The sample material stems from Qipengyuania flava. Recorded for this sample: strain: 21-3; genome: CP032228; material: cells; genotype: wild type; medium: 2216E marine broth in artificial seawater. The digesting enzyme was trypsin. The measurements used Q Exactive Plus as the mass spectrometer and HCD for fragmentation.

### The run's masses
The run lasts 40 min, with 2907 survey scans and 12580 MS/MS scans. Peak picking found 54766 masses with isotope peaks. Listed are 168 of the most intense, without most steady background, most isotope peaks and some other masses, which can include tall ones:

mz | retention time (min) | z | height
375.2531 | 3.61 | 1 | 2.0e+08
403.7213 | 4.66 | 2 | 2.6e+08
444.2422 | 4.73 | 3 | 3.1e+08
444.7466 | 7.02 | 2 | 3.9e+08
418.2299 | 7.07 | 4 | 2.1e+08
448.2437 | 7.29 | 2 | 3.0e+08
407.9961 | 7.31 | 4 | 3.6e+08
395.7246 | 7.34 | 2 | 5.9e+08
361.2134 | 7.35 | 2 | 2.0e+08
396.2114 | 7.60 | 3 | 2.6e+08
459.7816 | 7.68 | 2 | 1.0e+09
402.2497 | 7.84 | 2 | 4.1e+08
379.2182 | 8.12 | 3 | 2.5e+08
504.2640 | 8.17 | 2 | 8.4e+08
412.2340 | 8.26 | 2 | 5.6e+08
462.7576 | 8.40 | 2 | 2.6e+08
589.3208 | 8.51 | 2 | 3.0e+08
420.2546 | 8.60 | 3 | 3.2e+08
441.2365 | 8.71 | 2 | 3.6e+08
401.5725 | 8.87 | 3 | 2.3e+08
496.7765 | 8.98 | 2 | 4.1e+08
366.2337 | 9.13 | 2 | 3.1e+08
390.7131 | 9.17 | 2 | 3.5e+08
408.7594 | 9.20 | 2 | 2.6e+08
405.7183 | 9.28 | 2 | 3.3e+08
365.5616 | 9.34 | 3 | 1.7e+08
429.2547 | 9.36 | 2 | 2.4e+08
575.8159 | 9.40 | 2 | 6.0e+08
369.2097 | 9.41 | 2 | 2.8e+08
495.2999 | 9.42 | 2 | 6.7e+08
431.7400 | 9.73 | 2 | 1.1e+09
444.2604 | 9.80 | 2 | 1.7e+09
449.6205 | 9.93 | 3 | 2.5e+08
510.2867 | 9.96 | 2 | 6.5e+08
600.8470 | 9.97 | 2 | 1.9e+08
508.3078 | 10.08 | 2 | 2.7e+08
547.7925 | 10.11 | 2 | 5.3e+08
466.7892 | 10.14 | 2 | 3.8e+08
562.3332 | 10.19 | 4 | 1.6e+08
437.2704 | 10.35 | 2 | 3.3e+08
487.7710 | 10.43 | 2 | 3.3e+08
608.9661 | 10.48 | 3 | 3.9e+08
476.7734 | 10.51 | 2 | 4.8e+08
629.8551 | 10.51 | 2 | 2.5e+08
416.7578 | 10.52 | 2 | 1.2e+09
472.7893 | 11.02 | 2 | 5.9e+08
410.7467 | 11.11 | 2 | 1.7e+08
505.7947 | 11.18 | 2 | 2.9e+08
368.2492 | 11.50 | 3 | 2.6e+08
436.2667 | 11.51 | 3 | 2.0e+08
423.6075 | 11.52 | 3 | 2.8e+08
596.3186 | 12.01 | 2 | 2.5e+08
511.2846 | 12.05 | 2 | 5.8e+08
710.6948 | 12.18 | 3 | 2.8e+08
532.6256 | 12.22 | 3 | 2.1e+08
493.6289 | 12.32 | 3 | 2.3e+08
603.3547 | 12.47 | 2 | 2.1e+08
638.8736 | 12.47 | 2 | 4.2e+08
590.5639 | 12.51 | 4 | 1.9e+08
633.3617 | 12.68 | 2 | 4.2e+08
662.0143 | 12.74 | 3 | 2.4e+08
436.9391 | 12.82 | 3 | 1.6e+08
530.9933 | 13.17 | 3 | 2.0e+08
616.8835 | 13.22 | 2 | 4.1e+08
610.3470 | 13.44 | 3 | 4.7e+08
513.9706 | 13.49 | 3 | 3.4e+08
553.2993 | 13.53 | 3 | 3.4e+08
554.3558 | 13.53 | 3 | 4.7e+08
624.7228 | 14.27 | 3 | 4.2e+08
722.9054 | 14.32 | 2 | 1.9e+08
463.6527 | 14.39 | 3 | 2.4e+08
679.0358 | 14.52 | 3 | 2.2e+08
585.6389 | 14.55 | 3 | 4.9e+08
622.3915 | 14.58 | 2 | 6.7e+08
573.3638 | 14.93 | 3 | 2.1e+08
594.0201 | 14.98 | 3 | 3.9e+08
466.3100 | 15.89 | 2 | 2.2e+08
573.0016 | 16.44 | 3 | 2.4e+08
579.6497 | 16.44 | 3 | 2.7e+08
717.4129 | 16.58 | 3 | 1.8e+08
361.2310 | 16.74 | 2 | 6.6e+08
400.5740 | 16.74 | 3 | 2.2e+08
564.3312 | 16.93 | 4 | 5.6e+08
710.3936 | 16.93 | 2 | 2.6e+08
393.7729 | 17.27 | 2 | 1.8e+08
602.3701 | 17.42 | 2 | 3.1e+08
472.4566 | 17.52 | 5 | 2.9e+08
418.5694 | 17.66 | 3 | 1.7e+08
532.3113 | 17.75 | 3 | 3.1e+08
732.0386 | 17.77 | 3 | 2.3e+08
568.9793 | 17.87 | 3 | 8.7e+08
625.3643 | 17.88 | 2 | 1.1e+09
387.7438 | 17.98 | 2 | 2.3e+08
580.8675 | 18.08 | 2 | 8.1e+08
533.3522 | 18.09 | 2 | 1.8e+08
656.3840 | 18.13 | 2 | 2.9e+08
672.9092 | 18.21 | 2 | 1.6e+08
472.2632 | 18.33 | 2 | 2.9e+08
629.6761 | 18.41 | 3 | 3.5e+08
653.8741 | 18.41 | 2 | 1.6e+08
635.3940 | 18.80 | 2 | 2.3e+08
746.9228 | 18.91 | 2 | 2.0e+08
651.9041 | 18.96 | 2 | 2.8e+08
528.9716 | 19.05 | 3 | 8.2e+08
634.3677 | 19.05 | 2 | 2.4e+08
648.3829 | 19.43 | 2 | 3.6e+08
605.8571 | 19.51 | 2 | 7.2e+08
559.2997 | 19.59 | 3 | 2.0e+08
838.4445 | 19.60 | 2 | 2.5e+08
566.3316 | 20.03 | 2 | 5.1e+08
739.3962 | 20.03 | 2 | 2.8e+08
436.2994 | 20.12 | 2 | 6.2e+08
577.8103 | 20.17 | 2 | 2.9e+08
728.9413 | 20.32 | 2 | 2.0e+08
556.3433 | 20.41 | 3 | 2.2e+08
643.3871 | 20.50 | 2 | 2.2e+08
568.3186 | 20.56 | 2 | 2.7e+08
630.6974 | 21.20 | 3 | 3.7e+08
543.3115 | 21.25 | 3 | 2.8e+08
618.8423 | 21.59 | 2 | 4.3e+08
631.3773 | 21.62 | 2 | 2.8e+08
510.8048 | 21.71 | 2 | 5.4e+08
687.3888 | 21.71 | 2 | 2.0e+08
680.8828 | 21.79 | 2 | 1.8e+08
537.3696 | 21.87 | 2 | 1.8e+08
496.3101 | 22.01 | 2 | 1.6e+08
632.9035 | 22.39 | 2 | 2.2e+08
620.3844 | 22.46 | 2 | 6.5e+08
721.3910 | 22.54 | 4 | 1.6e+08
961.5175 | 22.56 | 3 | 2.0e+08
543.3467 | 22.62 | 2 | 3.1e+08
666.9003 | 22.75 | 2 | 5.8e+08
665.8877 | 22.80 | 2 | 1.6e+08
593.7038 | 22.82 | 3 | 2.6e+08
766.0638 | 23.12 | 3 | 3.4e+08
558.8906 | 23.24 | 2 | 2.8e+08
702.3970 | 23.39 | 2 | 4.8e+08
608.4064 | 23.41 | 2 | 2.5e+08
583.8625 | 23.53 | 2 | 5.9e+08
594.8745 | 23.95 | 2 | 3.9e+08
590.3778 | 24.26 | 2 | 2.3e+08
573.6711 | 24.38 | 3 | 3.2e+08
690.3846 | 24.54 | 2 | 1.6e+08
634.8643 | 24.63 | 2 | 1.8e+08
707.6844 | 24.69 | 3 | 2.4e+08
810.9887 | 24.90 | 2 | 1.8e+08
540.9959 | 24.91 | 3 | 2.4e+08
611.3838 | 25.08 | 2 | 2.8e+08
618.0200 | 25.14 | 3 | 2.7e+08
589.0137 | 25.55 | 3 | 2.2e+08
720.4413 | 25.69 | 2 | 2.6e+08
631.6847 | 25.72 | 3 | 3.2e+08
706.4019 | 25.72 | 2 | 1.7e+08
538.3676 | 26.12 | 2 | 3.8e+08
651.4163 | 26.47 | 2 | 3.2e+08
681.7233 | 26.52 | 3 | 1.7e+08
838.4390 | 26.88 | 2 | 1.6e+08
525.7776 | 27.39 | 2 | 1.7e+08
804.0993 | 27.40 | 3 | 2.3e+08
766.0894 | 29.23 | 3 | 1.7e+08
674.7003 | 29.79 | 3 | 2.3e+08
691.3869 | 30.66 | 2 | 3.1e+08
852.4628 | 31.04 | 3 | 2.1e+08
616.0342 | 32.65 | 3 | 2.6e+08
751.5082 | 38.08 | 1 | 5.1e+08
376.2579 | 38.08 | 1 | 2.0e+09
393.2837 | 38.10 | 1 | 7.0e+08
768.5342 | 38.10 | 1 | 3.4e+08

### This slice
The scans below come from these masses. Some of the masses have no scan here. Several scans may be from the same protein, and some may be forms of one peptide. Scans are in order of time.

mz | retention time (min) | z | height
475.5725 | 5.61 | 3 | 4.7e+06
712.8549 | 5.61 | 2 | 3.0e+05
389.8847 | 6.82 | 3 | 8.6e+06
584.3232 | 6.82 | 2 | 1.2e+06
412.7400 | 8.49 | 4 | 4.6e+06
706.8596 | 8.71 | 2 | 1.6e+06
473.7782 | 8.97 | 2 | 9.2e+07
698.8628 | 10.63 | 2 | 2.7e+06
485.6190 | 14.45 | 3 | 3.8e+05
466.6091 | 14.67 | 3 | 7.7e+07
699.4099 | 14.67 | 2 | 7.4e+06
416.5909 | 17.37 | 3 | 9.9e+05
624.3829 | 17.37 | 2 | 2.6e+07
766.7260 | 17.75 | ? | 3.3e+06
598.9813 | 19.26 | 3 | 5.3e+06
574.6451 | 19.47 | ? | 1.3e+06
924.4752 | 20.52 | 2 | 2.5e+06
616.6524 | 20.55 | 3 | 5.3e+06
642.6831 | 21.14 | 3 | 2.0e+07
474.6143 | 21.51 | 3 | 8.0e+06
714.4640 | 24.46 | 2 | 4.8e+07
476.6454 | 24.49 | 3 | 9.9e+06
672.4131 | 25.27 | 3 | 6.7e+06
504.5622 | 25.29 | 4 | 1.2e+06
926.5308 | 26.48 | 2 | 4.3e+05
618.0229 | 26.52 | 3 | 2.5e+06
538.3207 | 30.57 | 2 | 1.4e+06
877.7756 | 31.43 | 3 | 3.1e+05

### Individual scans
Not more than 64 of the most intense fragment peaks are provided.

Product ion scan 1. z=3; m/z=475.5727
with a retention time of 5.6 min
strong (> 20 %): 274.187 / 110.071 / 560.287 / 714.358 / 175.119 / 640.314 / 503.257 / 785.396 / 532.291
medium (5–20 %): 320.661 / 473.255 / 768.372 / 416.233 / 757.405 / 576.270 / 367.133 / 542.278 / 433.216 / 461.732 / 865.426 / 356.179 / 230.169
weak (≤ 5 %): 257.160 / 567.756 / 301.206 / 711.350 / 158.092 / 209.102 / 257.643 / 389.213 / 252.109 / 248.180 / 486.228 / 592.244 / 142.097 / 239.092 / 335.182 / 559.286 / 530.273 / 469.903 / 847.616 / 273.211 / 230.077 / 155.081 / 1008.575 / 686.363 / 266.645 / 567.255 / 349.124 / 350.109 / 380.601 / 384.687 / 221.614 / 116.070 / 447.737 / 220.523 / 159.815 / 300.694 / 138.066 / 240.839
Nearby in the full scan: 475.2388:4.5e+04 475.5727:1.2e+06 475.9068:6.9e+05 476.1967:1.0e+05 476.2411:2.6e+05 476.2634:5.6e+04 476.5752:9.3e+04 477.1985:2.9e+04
Sequence: [TMT6plex]-ADGSPGAHNDVR
ID confidence: confident, 99%
Ion assignments:
| m/z | ion |
|---|---|
| 175.119 | y1 |
| 274.187 | y2 |
| 389.213 | y3 |
| 503.257 | y4 |
| 640.314 | y5 |
| 320.661 | y5++ |
| 711.350 | y6 |
| 356.179 | y6++ |
| 768.372 | y7 |
| 384.687 | y7++ |
| 865.426 | y8 |
| 433.216 | y8++ |
| 301.206 | b1 |
| 416.233 | b2 |
| 473.255 | b3 |
| 560.287 | b4 |
| 714.358 | b6 |
| 785.396 | b7 |
| 461.732 | b8++ |
| 576.270 | b10++ |
| 158.092 | y1-NH3 |
| 257.160 | y2-NH3 |
| 486.228 | y4-NH3 |
| 542.278 | b4-H2O |
| 567.255 | b10-H2O++ |
| 567.756 | b10-NH3++ |
| 273.211 | a1 |
| 532.291 | a4 |
| 686.363 | a6 |
| 757.405 | a7 |
| 155.081 | int. PG |
| 209.102 | int. AH |
| 230.077 | int. ND |
| 252.109 | int. HN |
| 367.133 | int. HND |
| 592.244 | int. PGAHND |
| 110.071 | H immonium |
| 230.169 | tag ion |

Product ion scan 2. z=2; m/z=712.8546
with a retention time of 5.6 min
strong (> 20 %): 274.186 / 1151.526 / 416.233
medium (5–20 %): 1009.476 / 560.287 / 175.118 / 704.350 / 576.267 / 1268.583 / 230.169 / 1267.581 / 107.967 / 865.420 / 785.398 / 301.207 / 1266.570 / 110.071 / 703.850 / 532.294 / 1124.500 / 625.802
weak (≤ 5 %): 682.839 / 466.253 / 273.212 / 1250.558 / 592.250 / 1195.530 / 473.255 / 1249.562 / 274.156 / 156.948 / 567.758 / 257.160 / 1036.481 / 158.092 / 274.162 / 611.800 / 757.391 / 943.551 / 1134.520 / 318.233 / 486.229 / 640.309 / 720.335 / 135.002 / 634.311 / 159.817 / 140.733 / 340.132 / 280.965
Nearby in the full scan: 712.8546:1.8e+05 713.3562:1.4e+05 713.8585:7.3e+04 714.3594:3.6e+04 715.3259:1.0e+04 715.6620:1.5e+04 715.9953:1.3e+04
The same neutral mass as scan 1, in a different charge state and at about the same time. Recurring here: that scan's b3, b4, b7, b10++, y1, y2, y5 and y8.
Sequence: [TMT6plex]-ADGSPGAHNDVR
ID confidence: confident, 99%
Ion assignments:
| m/z | ion |
|---|---|
| 175.118 | y1 |
| 274.186 | y2 |
| 640.309 | y5 |
| 865.420 | y8 |
| 1009.476 | y10 |
| 1124.500 | y11 |
| 301.207 | b1 |
| 416.233 | b2 |
| 473.255 | b3 |
| 560.287 | b4 |
| 785.398 | b7 |
| 1151.526 | b10 |
| 576.267 | b10++ |
| 625.802 | b11++ |
| 158.092 | y1-NH3 |
| 257.160 | y2-NH3 |
| 486.229 | y4-NH3 |
| 567.758 | b10-NH3++ |
| 273.212 | a1 |
| 532.294 | a4 |
| 703.850 | p-H2O++ |
| 704.350 | p-NH3++ |
| 110.071 | H immonium |
| 230.169 | tag ion |

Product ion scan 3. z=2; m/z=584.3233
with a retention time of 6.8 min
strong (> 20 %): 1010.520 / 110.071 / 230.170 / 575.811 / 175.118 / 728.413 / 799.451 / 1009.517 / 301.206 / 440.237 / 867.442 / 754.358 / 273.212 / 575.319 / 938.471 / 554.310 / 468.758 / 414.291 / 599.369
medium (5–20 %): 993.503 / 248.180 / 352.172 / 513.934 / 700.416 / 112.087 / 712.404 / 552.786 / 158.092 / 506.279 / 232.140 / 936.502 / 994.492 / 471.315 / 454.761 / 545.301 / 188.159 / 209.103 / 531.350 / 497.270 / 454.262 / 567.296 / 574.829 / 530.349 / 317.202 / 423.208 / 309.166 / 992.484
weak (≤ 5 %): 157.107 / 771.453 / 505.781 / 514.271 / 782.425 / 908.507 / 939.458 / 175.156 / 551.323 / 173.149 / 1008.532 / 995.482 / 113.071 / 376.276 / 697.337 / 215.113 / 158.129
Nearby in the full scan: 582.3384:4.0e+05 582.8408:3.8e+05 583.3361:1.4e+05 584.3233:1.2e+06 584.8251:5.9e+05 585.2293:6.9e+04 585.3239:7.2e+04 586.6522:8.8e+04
Sequence: [TMT6plex]-ALGQEAHGR
ID confidence: confident, 99%
Ion assignments:
| m/z | ion |
|---|---|
| 175.118 | y1 |
| 232.140 | y2 |
| 440.237 | y4 |
| 697.337 | y6 |
| 754.358 | y7 |
| 867.442 | y8 |
| 301.206 | b1 |
| 414.291 | b2 |
| 471.315 | b3 |
| 599.369 | b4 |
| 728.413 | b5 |
| 799.451 | b6 |
| 936.502 | b7 |
| 468.758 | b7++ |
| 497.270 | b8++ |
| 157.107 | y1-H2O |
| 158.092 | y1-NH3 |
| 215.113 | y2-NH3 |
| 352.172 | y3-NH3 |
| 423.208 | y4-NH3 |
| 782.425 | b6-NH3 |
| 273.212 | a1 |
| 700.416 | a5 |
| 771.453 | a6 |
| 575.319 | p-H2O++ |
| 575.811 | p-NH3++ |
| 209.103 | int. AH |
| 110.071 | H immonium |
| 112.087 | R-NH3 immonium |
| 230.170 | tag ion |

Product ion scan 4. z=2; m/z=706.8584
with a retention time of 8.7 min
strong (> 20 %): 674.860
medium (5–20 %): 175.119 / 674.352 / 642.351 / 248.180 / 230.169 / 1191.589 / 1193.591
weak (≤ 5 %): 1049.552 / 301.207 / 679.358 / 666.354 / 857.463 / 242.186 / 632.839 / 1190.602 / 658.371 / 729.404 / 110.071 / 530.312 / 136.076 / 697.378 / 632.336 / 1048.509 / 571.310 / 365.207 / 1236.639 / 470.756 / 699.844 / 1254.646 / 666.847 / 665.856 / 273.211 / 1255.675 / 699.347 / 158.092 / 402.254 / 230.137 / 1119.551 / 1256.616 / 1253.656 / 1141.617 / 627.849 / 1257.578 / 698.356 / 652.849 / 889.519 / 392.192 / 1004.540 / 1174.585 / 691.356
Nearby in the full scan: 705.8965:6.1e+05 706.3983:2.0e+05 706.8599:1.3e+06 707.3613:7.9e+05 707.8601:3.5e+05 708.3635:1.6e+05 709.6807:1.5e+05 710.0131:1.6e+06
Sequence: [TMT6plex]-ATQQAQM[Oxidation]YAR
ID confidence: fairly confident, 90%
Ion assignments:
| m/z | ion |
|---|---|
| 175.119 | y1 |
| 301.207 | b1 |
| 402.254 | b2 |
| 530.312 | b3 |
| 658.371 | b4 |
| 729.404 | b5 |
| 857.463 | b6 |
| 158.092 | y1-NH3 |
| 392.192 | y3-NH3 |
| 1048.509 | y9-CH4SO |
| 273.211 | a1 |
| 674.860 | p-CH4SO++ |
| 136.076 | Y immonium |
| 230.169 | tag ion |

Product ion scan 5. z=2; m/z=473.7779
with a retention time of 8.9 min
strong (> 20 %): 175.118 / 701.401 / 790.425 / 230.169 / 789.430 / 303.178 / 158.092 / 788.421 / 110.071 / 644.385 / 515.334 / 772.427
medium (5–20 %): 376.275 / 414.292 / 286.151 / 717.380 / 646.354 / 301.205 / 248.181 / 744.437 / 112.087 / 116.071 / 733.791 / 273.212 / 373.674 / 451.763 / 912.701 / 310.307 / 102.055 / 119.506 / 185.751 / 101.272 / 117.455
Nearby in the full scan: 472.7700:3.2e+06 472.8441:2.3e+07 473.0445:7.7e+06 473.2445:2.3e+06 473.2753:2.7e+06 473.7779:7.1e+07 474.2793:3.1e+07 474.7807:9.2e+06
Sequence: [TMT6plex]-ALTEGAR
ID confidence: fairly confident, 85%
Ion assignments:
| m/z | ion |
|---|---|
| 175.118 | y1 |
| 303.178 | y3 |
| 646.354 | y6 |
| 301.205 | b1 |
| 414.292 | b2 |
| 515.334 | b3 |
| 644.385 | b4 |
| 701.401 | b5 |
| 772.427 | b6 |
| 158.092 | y1-NH3 |
| 286.151 | y3-NH3 |
| 273.212 | a1 |
| 102.055 | E immonium |
| 112.087 | R-NH3 immonium |
| 230.169 | tag ion |

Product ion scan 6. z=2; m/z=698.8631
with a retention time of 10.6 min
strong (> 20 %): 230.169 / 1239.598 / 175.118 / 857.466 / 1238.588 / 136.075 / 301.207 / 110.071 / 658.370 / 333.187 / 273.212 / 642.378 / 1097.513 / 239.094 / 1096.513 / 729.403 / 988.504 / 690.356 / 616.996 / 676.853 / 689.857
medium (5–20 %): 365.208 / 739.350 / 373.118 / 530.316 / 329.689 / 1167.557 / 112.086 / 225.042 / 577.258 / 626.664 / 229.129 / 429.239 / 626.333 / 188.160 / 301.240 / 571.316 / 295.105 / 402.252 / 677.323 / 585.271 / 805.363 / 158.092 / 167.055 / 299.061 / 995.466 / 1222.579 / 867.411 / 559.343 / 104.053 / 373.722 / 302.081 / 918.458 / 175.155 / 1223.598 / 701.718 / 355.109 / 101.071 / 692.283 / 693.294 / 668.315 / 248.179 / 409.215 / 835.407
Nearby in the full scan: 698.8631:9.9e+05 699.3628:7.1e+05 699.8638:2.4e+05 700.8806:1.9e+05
Against scan 4, the neutral mass is about 15.99 Da lighter. Shared peaks include that scan's b1, b2, b3, b4, b5, b6 and y1.
Sequence: [TMT6plex]-ATQQAQMYAR
ID confidence: confident, 99%
Ion assignments:
| m/z | ion |
|---|---|
| 175.118 | y1 |
| 409.215 | y3 |
| 668.315 | y5 |
| 739.350 | y6 |
| 867.411 | y7 |
| 995.466 | y8 |
| 1096.513 | y9 |
| 301.207 | b1 |
| 402.252 | b2 |
| 530.316 | b3 |
| 658.370 | b4 |
| 729.403 | b5 |
| 857.466 | b6 |
| 988.504 | b7 |
| 158.092 | y1-NH3 |
| 229.129 | y2-NH3 |
| 273.212 | a1 |
| 689.857 | p-H2O++ |
| 690.356 | p-NH3++ |
| 101.071 | Q immonium |
| 104.053 | M immonium |
| 112.086 | R-NH3 immonium |
| 136.075 | Y immonium |
| 230.169 | tag ion |
| 1097.513 | y9 isotope |

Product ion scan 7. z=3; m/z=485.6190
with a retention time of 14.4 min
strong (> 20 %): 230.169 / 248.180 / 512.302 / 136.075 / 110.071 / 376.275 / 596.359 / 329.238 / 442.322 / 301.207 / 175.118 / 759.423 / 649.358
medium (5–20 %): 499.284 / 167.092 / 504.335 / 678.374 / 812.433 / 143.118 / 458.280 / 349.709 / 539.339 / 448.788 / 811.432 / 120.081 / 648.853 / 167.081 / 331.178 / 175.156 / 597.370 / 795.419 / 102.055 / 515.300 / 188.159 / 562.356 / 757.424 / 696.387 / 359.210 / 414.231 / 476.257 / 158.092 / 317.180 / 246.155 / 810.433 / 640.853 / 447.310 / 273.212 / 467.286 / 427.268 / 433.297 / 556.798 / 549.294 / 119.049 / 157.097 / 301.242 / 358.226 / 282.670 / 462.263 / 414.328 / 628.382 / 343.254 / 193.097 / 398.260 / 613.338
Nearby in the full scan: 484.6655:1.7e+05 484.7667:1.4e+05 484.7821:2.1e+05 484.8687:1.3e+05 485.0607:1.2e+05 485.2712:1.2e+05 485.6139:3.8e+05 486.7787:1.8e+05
Sequence: [TMT6plex]-LDGIEH[Carbamidomethyl]GAK[TMT6plex]
ID confidence: fairly confident, 90%
Ion assignments:
| m/z | ion |
|---|---|
| 376.275 | y1 |
| 447.310 | y2 |
| 504.335 | y3 |
| 349.709 | y4++ |
| 414.231 | y5++ |
| 499.284 | y7++ |
| 556.798 | y8++ |
| 343.254 | b1 |
| 458.280 | b2 |
| 515.300 | b3 |
| 628.382 | b4 |
| 757.424 | b5 |
| 476.257 | b6++ |
| 810.433 | y5-NH3 |
| 462.263 | y6-NH3++ |
| 102.055 | E immonium |
| 110.071 | H immonium |
| 230.169 | tag ion |

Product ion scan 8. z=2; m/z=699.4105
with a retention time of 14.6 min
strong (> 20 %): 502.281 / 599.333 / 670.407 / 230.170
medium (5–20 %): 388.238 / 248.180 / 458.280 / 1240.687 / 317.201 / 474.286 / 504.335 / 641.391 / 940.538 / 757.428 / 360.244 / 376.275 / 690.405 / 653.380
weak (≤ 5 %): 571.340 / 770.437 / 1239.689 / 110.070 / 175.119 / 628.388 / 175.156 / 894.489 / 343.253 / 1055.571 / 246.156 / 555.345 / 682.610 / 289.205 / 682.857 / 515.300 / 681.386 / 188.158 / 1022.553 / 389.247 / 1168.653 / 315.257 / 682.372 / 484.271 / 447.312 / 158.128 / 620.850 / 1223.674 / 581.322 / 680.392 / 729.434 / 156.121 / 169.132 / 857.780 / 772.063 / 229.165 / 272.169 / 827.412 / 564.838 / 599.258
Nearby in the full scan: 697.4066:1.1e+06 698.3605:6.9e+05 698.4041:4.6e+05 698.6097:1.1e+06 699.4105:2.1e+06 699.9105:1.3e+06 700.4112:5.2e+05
Relative to scan 7, the neutral mass is about 57.03 Da lighter. The peaks in common include that scan's b1, b2, b3, b4, b5, y1, y2 and y3.
Sequence: [TMT6plex]-LDGIEHGAK[TMT6plex]
ID confidence: confident, 99%
Ion assignments:
| m/z | ion |
|---|---|
| 376.275 | y1 |
| 447.312 | y2 |
| 504.335 | y3 |
| 641.391 | y4 |
| 770.437 | y5 |
| 940.538 | y7 |
| 1055.571 | y8 |
| 343.253 | b1 |
| 458.280 | b2 |
| 515.300 | b3 |
| 628.388 | b4 |
| 757.428 | b5 |
| 894.489 | b6 |
| 1022.553 | b8 |
| 315.257 | a1 |
| 729.434 | a5 |
| 690.405 | p-H2O++ |
| 110.070 | H immonium |
| 230.170 | tag ion |

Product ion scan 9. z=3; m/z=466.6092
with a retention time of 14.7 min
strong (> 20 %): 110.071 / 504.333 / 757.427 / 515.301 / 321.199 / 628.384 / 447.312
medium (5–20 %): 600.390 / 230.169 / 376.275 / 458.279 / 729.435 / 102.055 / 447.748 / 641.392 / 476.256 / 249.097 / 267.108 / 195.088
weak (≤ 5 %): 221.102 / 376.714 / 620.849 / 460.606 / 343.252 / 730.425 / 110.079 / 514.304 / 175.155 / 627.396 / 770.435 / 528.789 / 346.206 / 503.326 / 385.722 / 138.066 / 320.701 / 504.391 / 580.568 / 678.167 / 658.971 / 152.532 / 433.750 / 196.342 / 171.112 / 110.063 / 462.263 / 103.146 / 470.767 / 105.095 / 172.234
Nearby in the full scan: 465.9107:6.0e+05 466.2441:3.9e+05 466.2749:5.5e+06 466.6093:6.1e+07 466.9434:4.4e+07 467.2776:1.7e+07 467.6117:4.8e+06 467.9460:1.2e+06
The same neutral mass as scan 8, in a different charge state and at about the same time. Recurring here: that scan's b3, b4, b5, y1, y2, y3, y4 and y5.
Sequence: [TMT6plex]-LDGIEHGAK[TMT6plex]
ID confidence: confident, 99%
Ion assignments:
| m/z | ion |
|---|---|
| 376.275 | y1 |
| 447.312 | y2 |
| 504.333 | y3 |
| 641.392 | y4 |
| 321.199 | y4++ |
| 770.435 | y5 |
| 385.722 | y5++ |
| 343.252 | b1 |
| 458.279 | b2 |
| 515.301 | b3 |
| 628.384 | b4 |
| 757.427 | b5 |
| 447.748 | b6++ |
| 476.256 | b7++ |
| 376.714 | y5-H2O++ |
| 433.750 | y6-NH3++ |
| 462.263 | y7-NH3++ |
| 600.390 | a4 |
| 729.435 | a5 |
| 460.606 | p-H2O+++ |
| 171.112 | int. GI |
| 195.088 | int. HG |
| 249.097 | int. EH-H2O |
| 267.108 | int. EH |
| 102.055 | E immonium |
| 110.071 | H immonium |
| 230.169 | tag ion |

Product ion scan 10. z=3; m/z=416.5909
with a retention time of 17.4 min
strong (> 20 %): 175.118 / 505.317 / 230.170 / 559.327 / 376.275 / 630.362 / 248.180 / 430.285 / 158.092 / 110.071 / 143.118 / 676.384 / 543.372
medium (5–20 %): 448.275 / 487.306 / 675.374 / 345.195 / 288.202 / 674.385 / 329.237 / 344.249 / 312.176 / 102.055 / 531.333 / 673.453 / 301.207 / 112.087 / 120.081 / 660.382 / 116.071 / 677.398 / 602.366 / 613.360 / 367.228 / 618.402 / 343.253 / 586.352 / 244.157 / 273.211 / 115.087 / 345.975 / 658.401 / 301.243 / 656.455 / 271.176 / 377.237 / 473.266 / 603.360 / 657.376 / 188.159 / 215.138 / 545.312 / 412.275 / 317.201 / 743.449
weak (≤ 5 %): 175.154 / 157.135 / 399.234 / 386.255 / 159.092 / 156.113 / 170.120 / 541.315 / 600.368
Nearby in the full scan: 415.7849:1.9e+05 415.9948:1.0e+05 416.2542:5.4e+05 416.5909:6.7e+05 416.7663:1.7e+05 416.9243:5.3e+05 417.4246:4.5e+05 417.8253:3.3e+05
Sequence: [TMT6plex]-VTEALEK[TMT6plex]
ID confidence: fairly confident, 95%
Ion assignments:
| m/z | ion |
|---|---|
| 376.275 | y1 |
| 505.317 | y2 |
| 618.402 | y3 |
| 329.237 | b1 |
| 430.285 | b2 |
| 559.327 | b3 |
| 630.362 | b4 |
| 743.449 | b5 |
| 487.306 | y2-H2O |
| 244.157 | y2-H2O++ |
| 412.275 | b2-H2O |
| 541.315 | b3-H2O |
| 301.243 | a1 |
| 531.333 | a3 |
| 602.366 | a4 |
| 102.055 | E immonium |
| 230.170 | tag ion |

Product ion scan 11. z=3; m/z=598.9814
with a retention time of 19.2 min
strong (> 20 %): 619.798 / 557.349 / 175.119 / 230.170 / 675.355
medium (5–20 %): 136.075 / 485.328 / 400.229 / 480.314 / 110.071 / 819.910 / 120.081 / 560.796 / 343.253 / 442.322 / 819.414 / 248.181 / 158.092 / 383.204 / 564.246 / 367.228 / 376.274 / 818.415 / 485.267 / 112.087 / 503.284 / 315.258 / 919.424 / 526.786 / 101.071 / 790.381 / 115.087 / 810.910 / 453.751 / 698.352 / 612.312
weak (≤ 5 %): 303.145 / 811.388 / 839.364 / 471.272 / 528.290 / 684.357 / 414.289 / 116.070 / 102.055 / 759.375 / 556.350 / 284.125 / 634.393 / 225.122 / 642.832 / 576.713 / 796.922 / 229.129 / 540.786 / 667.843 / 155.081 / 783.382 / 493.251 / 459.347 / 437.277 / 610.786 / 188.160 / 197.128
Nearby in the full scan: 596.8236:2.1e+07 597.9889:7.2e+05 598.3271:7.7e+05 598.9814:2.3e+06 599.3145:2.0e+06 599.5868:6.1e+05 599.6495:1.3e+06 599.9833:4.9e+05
Sequence: [TMT6plex]-LVDYREDFQPGAR
ID confidence: confident, 99%
Ion assignments:
| m/z | ion |
|---|---|
| 175.119 | y1 |
| 400.229 | y4 |
| 528.290 | y5 |
| 675.355 | y6 |
| 790.381 | y7 |
| 919.424 | y8 |
| 619.798 | y10++ |
| 343.253 | b1 |
| 442.322 | b2 |
| 557.349 | b3 |
| 503.284 | b6++ |
| 560.796 | b7++ |
| 698.352 | b9++ |
| 810.910 | b12++ |
| 158.092 | y1-NH3 |
| 229.129 | y2-NH3 |
| 383.204 | y4-NH3 |
| 315.258 | a1 |
| 155.081 | int. PG |
| 101.071 | Q immonium |
| 102.055 | E immonium |
| 112.087 | R-NH3 immonium |
| 120.081 | F immonium |
| 136.075 | Y immonium |
| 230.170 | tag ion |

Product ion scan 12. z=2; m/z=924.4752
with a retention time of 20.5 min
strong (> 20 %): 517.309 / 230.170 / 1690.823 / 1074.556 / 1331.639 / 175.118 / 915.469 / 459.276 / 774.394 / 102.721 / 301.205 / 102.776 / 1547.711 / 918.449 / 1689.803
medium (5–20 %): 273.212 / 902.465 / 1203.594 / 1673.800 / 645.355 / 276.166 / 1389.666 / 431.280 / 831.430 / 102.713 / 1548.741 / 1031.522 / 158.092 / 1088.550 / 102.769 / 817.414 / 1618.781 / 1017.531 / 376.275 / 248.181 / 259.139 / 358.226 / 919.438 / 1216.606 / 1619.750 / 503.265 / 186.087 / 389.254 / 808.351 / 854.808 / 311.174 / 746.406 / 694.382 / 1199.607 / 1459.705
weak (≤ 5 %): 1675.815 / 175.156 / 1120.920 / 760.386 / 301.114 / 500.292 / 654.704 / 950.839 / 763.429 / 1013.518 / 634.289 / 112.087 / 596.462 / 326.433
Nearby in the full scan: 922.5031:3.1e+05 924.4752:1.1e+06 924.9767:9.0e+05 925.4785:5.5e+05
Sequence: [TMT6plex]-AGTWEGSLGQDQLTR
ID confidence: confident, 99%
Ion assignments:
| m/z | ion |
|---|---|
| 175.118 | y1 |
| 276.166 | y2 |
| 389.254 | y3 |
| 517.309 | y4 |
| 760.386 | y6 |
| 817.414 | y7 |
| 1017.531 | y9 |
| 1074.556 | y10 |
| 1203.594 | y11 |
| 1389.666 | y12 |
| 301.205 | b1 |
| 358.226 | b2 |
| 459.276 | b3 |
| 645.355 | b4 |
| 774.394 | b5 |
| 831.430 | b6 |
| 918.449 | b7 |
| 1031.522 | b8 |
| 1088.550 | b9 |
| 1216.606 | b10 |
| 1331.639 | b11 |
| 1459.705 | b12 |
| 1673.800 | b14 |
| 158.092 | y1-NH3 |
| 259.139 | y2-NH3 |
| 500.292 | y4-NH3 |
| 1013.518 | b8-H2O |
| 1199.607 | b10-NH3 |
| 273.212 | a1 |
| 431.280 | a3 |
| 746.406 | a5 |
| 915.469 | p-H2O++ |
| 186.087 | int. GQ |
| 301.114 | int. GQD |
| 112.087 | R-NH3 immonium |
| 230.170 | tag ion |

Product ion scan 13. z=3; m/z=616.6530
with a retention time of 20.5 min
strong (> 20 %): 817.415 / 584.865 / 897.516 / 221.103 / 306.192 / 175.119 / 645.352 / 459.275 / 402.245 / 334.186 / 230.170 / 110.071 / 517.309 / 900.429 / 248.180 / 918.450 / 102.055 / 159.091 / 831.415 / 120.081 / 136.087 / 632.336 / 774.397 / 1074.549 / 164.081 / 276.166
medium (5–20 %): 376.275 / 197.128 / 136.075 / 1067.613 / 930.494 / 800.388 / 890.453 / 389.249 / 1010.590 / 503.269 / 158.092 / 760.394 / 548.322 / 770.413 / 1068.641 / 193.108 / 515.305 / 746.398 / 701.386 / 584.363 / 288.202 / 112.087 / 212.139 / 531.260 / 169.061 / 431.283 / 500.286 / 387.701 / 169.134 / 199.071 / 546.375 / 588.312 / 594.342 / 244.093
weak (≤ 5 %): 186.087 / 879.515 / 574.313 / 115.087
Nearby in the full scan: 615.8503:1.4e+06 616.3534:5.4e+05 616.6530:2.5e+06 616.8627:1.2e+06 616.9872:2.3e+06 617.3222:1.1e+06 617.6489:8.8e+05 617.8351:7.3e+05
Same neutral mass as scan 12, at another charge and at about the same time. The peaks in common include that scan's b7, y1, y2, y3, y4, y6, y7 and y10.
Sequence: [TMT6plex]-AGTWEGSLGQDQLTR
ID confidence: confident, 99%
Ion assignments:
| m/z | ion |
|---|---|
| 175.119 | y1 |
| 276.166 | y2 |
| 389.249 | y3 |
| 517.309 | y4 |
| 632.336 | y5 |
| 760.394 | y6 |
| 817.415 | y7 |
| 930.494 | y8 |
| 1074.549 | y10 |
| 459.275 | b3 |
| 645.352 | b4 |
| 774.397 | b5 |
| 831.415 | b6 |
| 918.450 | b7 |
| 158.092 | y1-NH3 |
| 500.286 | y4-NH3 |
| 800.388 | y7-NH3 |
| 431.283 | a3 |
| 746.398 | a5 |
| 890.453 | a7 |
| 102.055 | E immonium |
| 112.087 | R-NH3 immonium |
| 159.091 | W immonium |
| 230.170 | tag ion |

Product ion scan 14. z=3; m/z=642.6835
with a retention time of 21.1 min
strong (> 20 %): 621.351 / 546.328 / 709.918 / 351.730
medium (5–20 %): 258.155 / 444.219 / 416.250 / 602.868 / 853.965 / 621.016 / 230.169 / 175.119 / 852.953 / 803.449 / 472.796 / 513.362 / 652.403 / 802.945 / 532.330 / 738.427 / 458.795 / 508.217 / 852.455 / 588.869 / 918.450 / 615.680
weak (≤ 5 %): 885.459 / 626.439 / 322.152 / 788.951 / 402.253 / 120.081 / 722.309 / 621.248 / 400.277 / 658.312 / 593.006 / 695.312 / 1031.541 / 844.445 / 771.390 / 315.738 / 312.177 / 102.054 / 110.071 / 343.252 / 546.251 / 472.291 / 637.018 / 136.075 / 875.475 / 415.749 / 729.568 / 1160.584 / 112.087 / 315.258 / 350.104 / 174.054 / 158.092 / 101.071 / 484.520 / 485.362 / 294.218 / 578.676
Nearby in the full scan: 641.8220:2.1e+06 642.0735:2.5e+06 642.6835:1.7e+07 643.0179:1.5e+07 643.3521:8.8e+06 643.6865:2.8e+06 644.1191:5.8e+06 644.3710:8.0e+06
Sequence: [TMT6plex]-K[TMT6plex]DELFIVDGEM[Oxidation]R
ID confidence: confident, 99%
Ion assignments:
| m/z | ion |
|---|---|
| 175.119 | y1 |
| 322.152 | y2 |
| 508.217 | y4 |
| 722.309 | y6 |
| 294.218 | b1++ |
| 351.730 | b2++ |
| 416.250 | b3++ |
| 472.796 | b4++ |
| 546.328 | b5++ |
| 602.868 | b6++ |
| 652.403 | b7++ |
| 709.918 | b8++ |
| 738.427 | b9++ |
| 802.945 | b10++ |
| 158.092 | y1-NH3 |
| 258.155 | y2-CH4SO |
| 444.219 | y4-CH4SO |
| 658.312 | y6-CH4SO |
| 621.351 | p-CH4SO+++ |
| 102.054 | E immonium |
| 112.087 | R-NH3 immonium |
| 120.081 | F immonium |
| 230.169 | tag ion |
| 803.449 | b10++ isotope |

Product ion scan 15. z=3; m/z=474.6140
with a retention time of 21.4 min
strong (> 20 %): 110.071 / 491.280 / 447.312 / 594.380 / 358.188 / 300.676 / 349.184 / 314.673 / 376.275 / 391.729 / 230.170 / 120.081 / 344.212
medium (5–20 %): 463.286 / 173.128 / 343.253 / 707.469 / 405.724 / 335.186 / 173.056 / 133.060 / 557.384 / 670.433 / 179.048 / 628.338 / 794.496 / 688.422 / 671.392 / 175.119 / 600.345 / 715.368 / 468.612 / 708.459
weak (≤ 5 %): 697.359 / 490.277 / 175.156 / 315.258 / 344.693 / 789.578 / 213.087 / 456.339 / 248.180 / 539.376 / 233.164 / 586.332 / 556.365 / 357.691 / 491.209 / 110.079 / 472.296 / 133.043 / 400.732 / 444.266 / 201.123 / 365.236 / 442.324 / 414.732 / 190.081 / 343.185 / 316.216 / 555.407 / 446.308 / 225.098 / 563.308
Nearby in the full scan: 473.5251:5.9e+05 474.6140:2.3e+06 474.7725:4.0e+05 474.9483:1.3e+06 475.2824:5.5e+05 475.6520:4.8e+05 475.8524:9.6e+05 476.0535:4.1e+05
Sequence: [TMT6plex]-NFHSLFAK[TMT6plex]
ID confidence: confident, 99%
Ion assignments:
| m/z | ion |
|---|---|
| 376.275 | y1 |
| 447.312 | y2 |
| 594.380 | y3 |
| 707.469 | y4 |
| 794.496 | y5 |
| 344.212 | b1 |
| 491.280 | b2 |
| 628.338 | b3 |
| 314.673 | b3++ |
| 715.368 | b4 |
| 358.188 | b4++ |
| 414.732 | b5++ |
| 697.359 | b4-H2O |
| 349.184 | b4-H2O++ |
| 405.724 | b5-H2O++ |
| 316.216 | a1 |
| 463.286 | a2 |
| 600.345 | a3 |
| 468.612 | p-H2O+++ |
| 173.128 | int. SL-CO |
| 201.123 | int. SL |
| 225.098 | int. HS |
| 110.071 | H immonium |
| 120.081 | F immonium |
| 230.170 | tag ion |

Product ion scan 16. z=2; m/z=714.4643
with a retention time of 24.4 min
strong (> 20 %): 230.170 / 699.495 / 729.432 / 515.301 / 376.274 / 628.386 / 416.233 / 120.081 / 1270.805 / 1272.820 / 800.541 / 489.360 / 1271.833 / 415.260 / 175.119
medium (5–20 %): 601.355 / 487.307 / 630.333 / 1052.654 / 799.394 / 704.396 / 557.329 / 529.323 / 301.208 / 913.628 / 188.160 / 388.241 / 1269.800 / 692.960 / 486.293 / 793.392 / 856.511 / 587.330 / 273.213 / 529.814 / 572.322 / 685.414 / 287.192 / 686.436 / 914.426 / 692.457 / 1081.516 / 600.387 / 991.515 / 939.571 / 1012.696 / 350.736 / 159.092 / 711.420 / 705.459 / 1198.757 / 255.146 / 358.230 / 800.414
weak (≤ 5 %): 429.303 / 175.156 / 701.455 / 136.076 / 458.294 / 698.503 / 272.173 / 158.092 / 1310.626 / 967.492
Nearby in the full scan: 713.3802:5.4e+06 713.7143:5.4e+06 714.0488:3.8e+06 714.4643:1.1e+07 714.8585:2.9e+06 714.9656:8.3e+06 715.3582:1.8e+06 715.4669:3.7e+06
Sequence: [TMT6plex]-GEVLTPLIK[TMT6plex]
ID confidence: confident, 99%
Ion assignments:
| m/z | ion |
|---|---|
| 376.274 | y1 |
| 489.360 | y2 |
| 699.495 | y4 |
| 800.541 | y5 |
| 913.628 | y6 |
| 1012.696 | y7 |
| 287.192 | b1 |
| 416.233 | b2 |
| 515.301 | b3 |
| 628.386 | b4 |
| 729.432 | b5 |
| 939.571 | b7 |
| 1052.654 | b8 |
| 711.420 | b5-H2O |
| 388.241 | a2 |
| 487.307 | a3 |
| 600.387 | a4 |
| 705.459 | p-H2O++ |
| 230.170 | tag ion |

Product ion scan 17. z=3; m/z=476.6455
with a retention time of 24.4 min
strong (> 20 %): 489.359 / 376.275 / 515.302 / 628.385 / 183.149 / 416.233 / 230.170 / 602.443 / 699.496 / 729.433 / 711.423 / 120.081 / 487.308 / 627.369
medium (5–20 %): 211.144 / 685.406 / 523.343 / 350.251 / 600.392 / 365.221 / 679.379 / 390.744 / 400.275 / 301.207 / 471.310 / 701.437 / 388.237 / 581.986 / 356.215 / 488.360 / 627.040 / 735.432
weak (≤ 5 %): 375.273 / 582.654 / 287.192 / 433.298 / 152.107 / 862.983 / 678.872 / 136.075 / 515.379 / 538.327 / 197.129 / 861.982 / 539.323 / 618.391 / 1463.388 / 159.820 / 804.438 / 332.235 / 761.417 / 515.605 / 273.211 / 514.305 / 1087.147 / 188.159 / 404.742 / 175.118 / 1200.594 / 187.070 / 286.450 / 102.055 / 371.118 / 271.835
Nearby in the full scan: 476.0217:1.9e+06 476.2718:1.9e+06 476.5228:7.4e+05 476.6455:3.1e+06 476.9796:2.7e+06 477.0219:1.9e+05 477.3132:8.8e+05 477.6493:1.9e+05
Same neutral mass as scan 16, in a different charge state and at about the same time. Shared peaks include scan 16's b1, b2, b3, b4, b5, y1, y2 and y4.
Sequence: [TMT6plex]-GEVLTPLIK[TMT6plex]
ID confidence: confident, 99%
Ion assignments:
| m/z | ion |
|---|---|
| 376.275 | y1 |
| 489.359 | y2 |
| 602.443 | y3 |
| 699.496 | y4 |
| 350.251 | y4++ |
| 287.192 | b1 |
| 416.233 | b2 |
| 515.302 | b3 |
| 628.385 | b4 |
| 729.433 | b5 |
| 711.423 | b5-H2O |
| 388.237 | a2 |
| 487.308 | a3 |
| 600.392 | a4 |
| 701.437 | a5 |
| 183.149 | int. PL-CO |
| 211.144 | int. PL |
| 102.055 | E immonium |
| 230.170 | tag ion |

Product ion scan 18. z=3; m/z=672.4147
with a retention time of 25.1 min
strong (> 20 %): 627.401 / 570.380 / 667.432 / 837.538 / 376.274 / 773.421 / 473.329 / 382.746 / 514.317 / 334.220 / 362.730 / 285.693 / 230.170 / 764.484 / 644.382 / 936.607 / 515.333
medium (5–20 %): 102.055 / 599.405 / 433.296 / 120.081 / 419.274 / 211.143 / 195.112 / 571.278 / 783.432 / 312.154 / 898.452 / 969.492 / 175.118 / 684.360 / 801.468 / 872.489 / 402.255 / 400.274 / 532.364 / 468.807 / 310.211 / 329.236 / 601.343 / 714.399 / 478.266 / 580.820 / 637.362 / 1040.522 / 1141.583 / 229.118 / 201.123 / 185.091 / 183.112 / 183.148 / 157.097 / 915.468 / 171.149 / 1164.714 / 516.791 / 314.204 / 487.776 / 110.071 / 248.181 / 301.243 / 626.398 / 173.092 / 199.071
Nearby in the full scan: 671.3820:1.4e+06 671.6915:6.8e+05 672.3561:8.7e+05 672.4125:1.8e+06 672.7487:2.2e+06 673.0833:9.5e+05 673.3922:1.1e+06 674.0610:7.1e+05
Sequence: [TMT6plex]-VANIPLVVESPPPPK[TMT6plex]
ID confidence: confident, 99%
Ion assignments:
| m/z | ion |
|---|---|
| 376.274 | y1 |
| 473.329 | y2 |
| 570.380 | y3 |
| 285.693 | y3++ |
| 667.432 | y4 |
| 334.220 | y4++ |
| 764.484 | y5 |
| 382.746 | y5++ |
| 329.236 | b1 |
| 400.274 | b2 |
| 514.317 | b3 |
| 627.401 | b4 |
| 837.538 | b6 |
| 936.607 | b7 |
| 1164.714 | b9 |
| 301.243 | a1 |
| 599.405 | a4 |
| 157.097 | int. SP-CO |
| 183.148 | int. IP-CO |
| 185.091 | int. SP |
| 195.112 | int. PP |
| 201.123 | int. VE-CO |
| 211.143 | int. IP |
| 229.118 | int. VE |
| 310.211 | int. PLV |
| 102.055 | E immonium |
| 230.170 | tag ion |
Looks chimeric with: [TMT6plex]-ATLEEVTAADVIC[Carbamidomethyl]HVR, 3+, precursor 671.69. Ions: y1 175.118, b2 402.255, y4 571.278, b4 644.382, y5 684.360, b5 773.421, y6 783.432, b6 872.489, y7 898.452, y8 969.492, y9 1040.522

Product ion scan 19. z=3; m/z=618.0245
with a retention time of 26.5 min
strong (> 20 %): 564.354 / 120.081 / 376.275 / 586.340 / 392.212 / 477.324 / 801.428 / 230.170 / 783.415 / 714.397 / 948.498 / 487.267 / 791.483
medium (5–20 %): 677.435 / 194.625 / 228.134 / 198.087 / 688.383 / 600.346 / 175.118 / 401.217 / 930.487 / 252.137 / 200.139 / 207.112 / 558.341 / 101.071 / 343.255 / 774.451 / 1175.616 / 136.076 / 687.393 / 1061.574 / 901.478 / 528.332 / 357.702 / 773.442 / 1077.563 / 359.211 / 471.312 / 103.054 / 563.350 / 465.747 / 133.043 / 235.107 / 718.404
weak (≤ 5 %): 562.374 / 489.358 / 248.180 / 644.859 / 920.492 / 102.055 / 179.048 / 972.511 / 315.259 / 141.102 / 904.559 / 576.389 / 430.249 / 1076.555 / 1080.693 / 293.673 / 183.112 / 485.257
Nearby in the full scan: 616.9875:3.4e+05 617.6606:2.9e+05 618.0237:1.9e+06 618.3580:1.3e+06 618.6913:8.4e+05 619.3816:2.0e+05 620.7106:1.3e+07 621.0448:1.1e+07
Sequence: [TMT6plex]-EAGVQSFLNISTK[TMT6plex]
ID confidence: confident, 99%
Ion assignments:
| m/z | ion |
|---|---|
| 376.275 | y1 |
| 477.324 | y2 |
| 564.354 | y3 |
| 677.435 | y4 |
| 791.483 | y5 |
| 904.559 | y6 |
| 359.211 | b1 |
| 430.249 | b2 |
| 487.267 | b3 |
| 586.340 | b4 |
| 714.397 | b5 |
| 801.428 | b6 |
| 948.498 | b7 |
| 1061.574 | b8 |
| 1175.616 | b9 |
| 774.451 | y5-NH3 |
| 783.415 | b6-H2O |
| 930.487 | b7-H2O |
| 558.341 | a4 |
| 200.139 | int. VQ-CO |
| 207.112 | int. SF-CO |
| 228.134 | int. VQ |
| 235.107 | int. SF |
| 101.071 | Q immonium |
| 102.055 | E immonium |
| 120.081 | F immonium |
| 230.170 | tag ion |

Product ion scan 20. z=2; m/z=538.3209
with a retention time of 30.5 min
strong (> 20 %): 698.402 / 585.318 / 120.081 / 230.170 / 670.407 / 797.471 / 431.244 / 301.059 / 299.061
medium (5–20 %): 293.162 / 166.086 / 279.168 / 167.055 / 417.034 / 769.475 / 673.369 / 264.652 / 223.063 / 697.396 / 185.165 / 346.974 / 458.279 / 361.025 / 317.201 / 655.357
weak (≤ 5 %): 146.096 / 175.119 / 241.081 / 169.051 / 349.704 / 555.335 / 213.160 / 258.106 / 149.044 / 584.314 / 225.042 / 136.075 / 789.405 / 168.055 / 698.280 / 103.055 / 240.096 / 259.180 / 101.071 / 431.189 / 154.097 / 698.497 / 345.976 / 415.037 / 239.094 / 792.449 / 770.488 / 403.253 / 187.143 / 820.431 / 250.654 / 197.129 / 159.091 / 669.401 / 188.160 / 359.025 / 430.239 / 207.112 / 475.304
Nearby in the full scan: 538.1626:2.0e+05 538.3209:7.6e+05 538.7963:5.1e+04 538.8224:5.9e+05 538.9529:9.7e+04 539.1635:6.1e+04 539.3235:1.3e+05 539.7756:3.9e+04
Sequence: [TMT6plex]-SNPGLVLF
ID confidence: confident, 99%
Ion assignments:
| m/z | ion |
|---|---|
| 166.086 | y1 |
| 279.168 | y2 |
| 317.201 | b1 |
| 431.244 | b2 |
| 585.318 | b4 |
| 698.402 | b5 |
| 797.471 | b6 |
| 403.253 | a2 |
| 670.407 | a5 |
| 769.475 | a6 |
| 185.165 | int. LV-CO |
| 213.160 | int. LV |
| 120.081 | F immonium |
| 230.170 | tag ion |

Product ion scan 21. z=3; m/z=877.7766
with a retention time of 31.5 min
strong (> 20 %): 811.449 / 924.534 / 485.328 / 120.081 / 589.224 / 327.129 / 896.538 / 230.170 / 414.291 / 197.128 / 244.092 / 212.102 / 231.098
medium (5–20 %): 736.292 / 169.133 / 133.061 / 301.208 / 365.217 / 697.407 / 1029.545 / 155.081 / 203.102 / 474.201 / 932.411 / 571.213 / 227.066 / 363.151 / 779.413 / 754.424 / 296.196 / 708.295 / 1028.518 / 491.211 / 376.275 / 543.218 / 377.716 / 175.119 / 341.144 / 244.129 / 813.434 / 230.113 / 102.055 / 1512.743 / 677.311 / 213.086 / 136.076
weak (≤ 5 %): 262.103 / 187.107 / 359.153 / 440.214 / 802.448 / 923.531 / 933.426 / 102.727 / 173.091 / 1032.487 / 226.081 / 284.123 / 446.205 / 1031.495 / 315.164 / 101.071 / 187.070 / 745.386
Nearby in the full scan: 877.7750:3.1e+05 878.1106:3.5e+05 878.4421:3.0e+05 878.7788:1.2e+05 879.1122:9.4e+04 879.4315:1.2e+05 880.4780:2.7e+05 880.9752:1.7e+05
Sequence: unknown

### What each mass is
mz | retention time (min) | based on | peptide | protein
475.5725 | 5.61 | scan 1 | [TMT6plex]-ADGSPGAHNDVR | 3-methylmercaptopropionyl-CoA dehydrogenase (A0A5P6N8N2)
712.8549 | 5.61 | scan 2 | [TMT6plex]-ADGSPGAHNDVR | 3-methylmercaptopropionyl-CoA dehydrogenase (A0A5P6N8N2)
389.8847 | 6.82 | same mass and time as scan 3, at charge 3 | [TMT6plex]-ALGQEAHGR | Putative pyruvate, phosphate dikinase regulatory protein (A0A3T1CEX6)
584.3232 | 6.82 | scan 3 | [TMT6plex]-ALGQEAHGR | Putative pyruvate, phosphate dikinase regulatory protein (A0A3T1CEX6)
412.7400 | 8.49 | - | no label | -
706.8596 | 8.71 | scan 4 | [TMT6plex]-ATQQAQM[Oxidation]YAR | 3-methylmercaptopropionyl-CoA dehydrogenase (A0A5P6N8N2)
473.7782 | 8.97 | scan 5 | [TMT6plex]-ALTEGAR | 3-methylmercaptopropionyl-CoA dehydrogenase (A0A5P6N8N2)
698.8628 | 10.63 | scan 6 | [TMT6plex]-ATQQAQMYAR | 3-methylmercaptopropionyl-CoA dehydrogenase (A0A5P6N8N2)
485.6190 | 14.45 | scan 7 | [TMT6plex]-LDGIEH[Carbamidomethyl]GAK[TMT6plex] | AMP-dependent synthetase (A0A3T1CFH4)
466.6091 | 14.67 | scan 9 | [TMT6plex]-LDGIEHGAK[TMT6plex] | AMP-dependent synthetase (A0A3T1CFH4)
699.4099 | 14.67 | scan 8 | [TMT6plex]-LDGIEHGAK[TMT6plex] | AMP-dependent synthetase (A0A3T1CFH4)
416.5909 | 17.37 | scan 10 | [TMT6plex]-VTEALEK[TMT6plex] | Putative pyruvate, phosphate dikinase regulatory protein (A0A3T1CEX6)
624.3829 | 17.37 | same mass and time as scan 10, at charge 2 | [TMT6plex]-VTEALEK[TMT6plex] | Putative pyruvate, phosphate dikinase regulatory protein (A0A3T1CEX6)
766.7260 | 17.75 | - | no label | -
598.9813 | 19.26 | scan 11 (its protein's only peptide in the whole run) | [TMT6plex]-LVDYREDFQPGAR | Aminotransferase (A0A3T1CEA6) (rests on one peptide)
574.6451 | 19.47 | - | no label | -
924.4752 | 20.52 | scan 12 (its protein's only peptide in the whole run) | [TMT6plex]-AGTWEGSLGQDQLTR | DUF2384 domain-containing protein (A0A5P6N857) (rests on one peptide)
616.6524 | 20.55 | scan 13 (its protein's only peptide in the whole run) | [TMT6plex]-AGTWEGSLGQDQLTR | DUF2384 domain-containing protein (A0A5P6N857) (rests on one peptide)
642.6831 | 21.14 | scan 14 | [TMT6plex]-K[TMT6plex]DELFIVDGEM[Oxidation]R | AMP-dependent synthetase (A0A3T1CFH4)
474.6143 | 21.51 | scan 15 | [TMT6plex]-NFHSLFAK[TMT6plex] | TatD family deoxyribonuclease (A0A5P6NCG9)
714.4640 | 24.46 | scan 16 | [TMT6plex]-GEVLTPLIK[TMT6plex] | 3-methylmercaptopropionyl-CoA dehydrogenase (A0A5P6N8N2)
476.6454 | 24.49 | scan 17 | [TMT6plex]-GEVLTPLIK[TMT6plex] | 3-methylmercaptopropionyl-CoA dehydrogenase (A0A5P6N8N2)
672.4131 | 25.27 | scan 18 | [TMT6plex]-VANIPLVVESPPPPK[TMT6plex] | Putative pyruvate, phosphate dikinase regulatory protein (A0A3T1CEX6)
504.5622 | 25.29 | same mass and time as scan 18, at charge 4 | [TMT6plex]-VANIPLVVESPPPPK[TMT6plex] | Putative pyruvate, phosphate dikinase regulatory protein (A0A3T1CEX6)
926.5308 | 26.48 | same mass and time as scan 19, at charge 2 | [TMT6plex]-EAGVQSFLNISTK[TMT6plex] | TatD family deoxyribonuclease (A0A5P6NCG9)
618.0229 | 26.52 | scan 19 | [TMT6plex]-EAGVQSFLNISTK[TMT6plex] | TatD family deoxyribonuclease (A0A5P6NCG9)
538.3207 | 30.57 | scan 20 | [TMT6plex]-SNPGLVLF | Putative pyruvate, phosphate dikinase regulatory protein (A0A3T1CEX6)
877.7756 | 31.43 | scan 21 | no label | -

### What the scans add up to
- Scans 1, 2, 4, 5, 6, 16 and 17: 4 peptides of 3-methylmercaptopropionyl-CoA dehydrogenase (D0Y83_02900, A0A5P6N8N2, Qipengyuania flava). These scans cover residues 241-252, 315-324, 357-363 and 387-395 of its 579 residues.
- Scans 3, 10, 18 and 20: 4 peptides of Putative pyruvate, phosphate dikinase regulatory protein (EKJ_03730, A0A3T1CEX6, Qipengyuania flava). These scans cover residues 96-103, 132-147 and 209-223 of its 319 residues.
- Scans 7, 8, 9 and 14: 2 peptides of AMP-dependent synthetase (D0Y83_04285, A0A3T1CFH4, Qipengyuania flava). These scans cover residues 57-68 and 155-163 of its 564 residues.
- Scans 15 and 19: 2 peptides of TatD family deoxyribonuclease (D0Y83_10870, A0A5P6NCG9, Qipengyuania flava). These scans cover residues 27-39 and 248-255 of its 258 residues.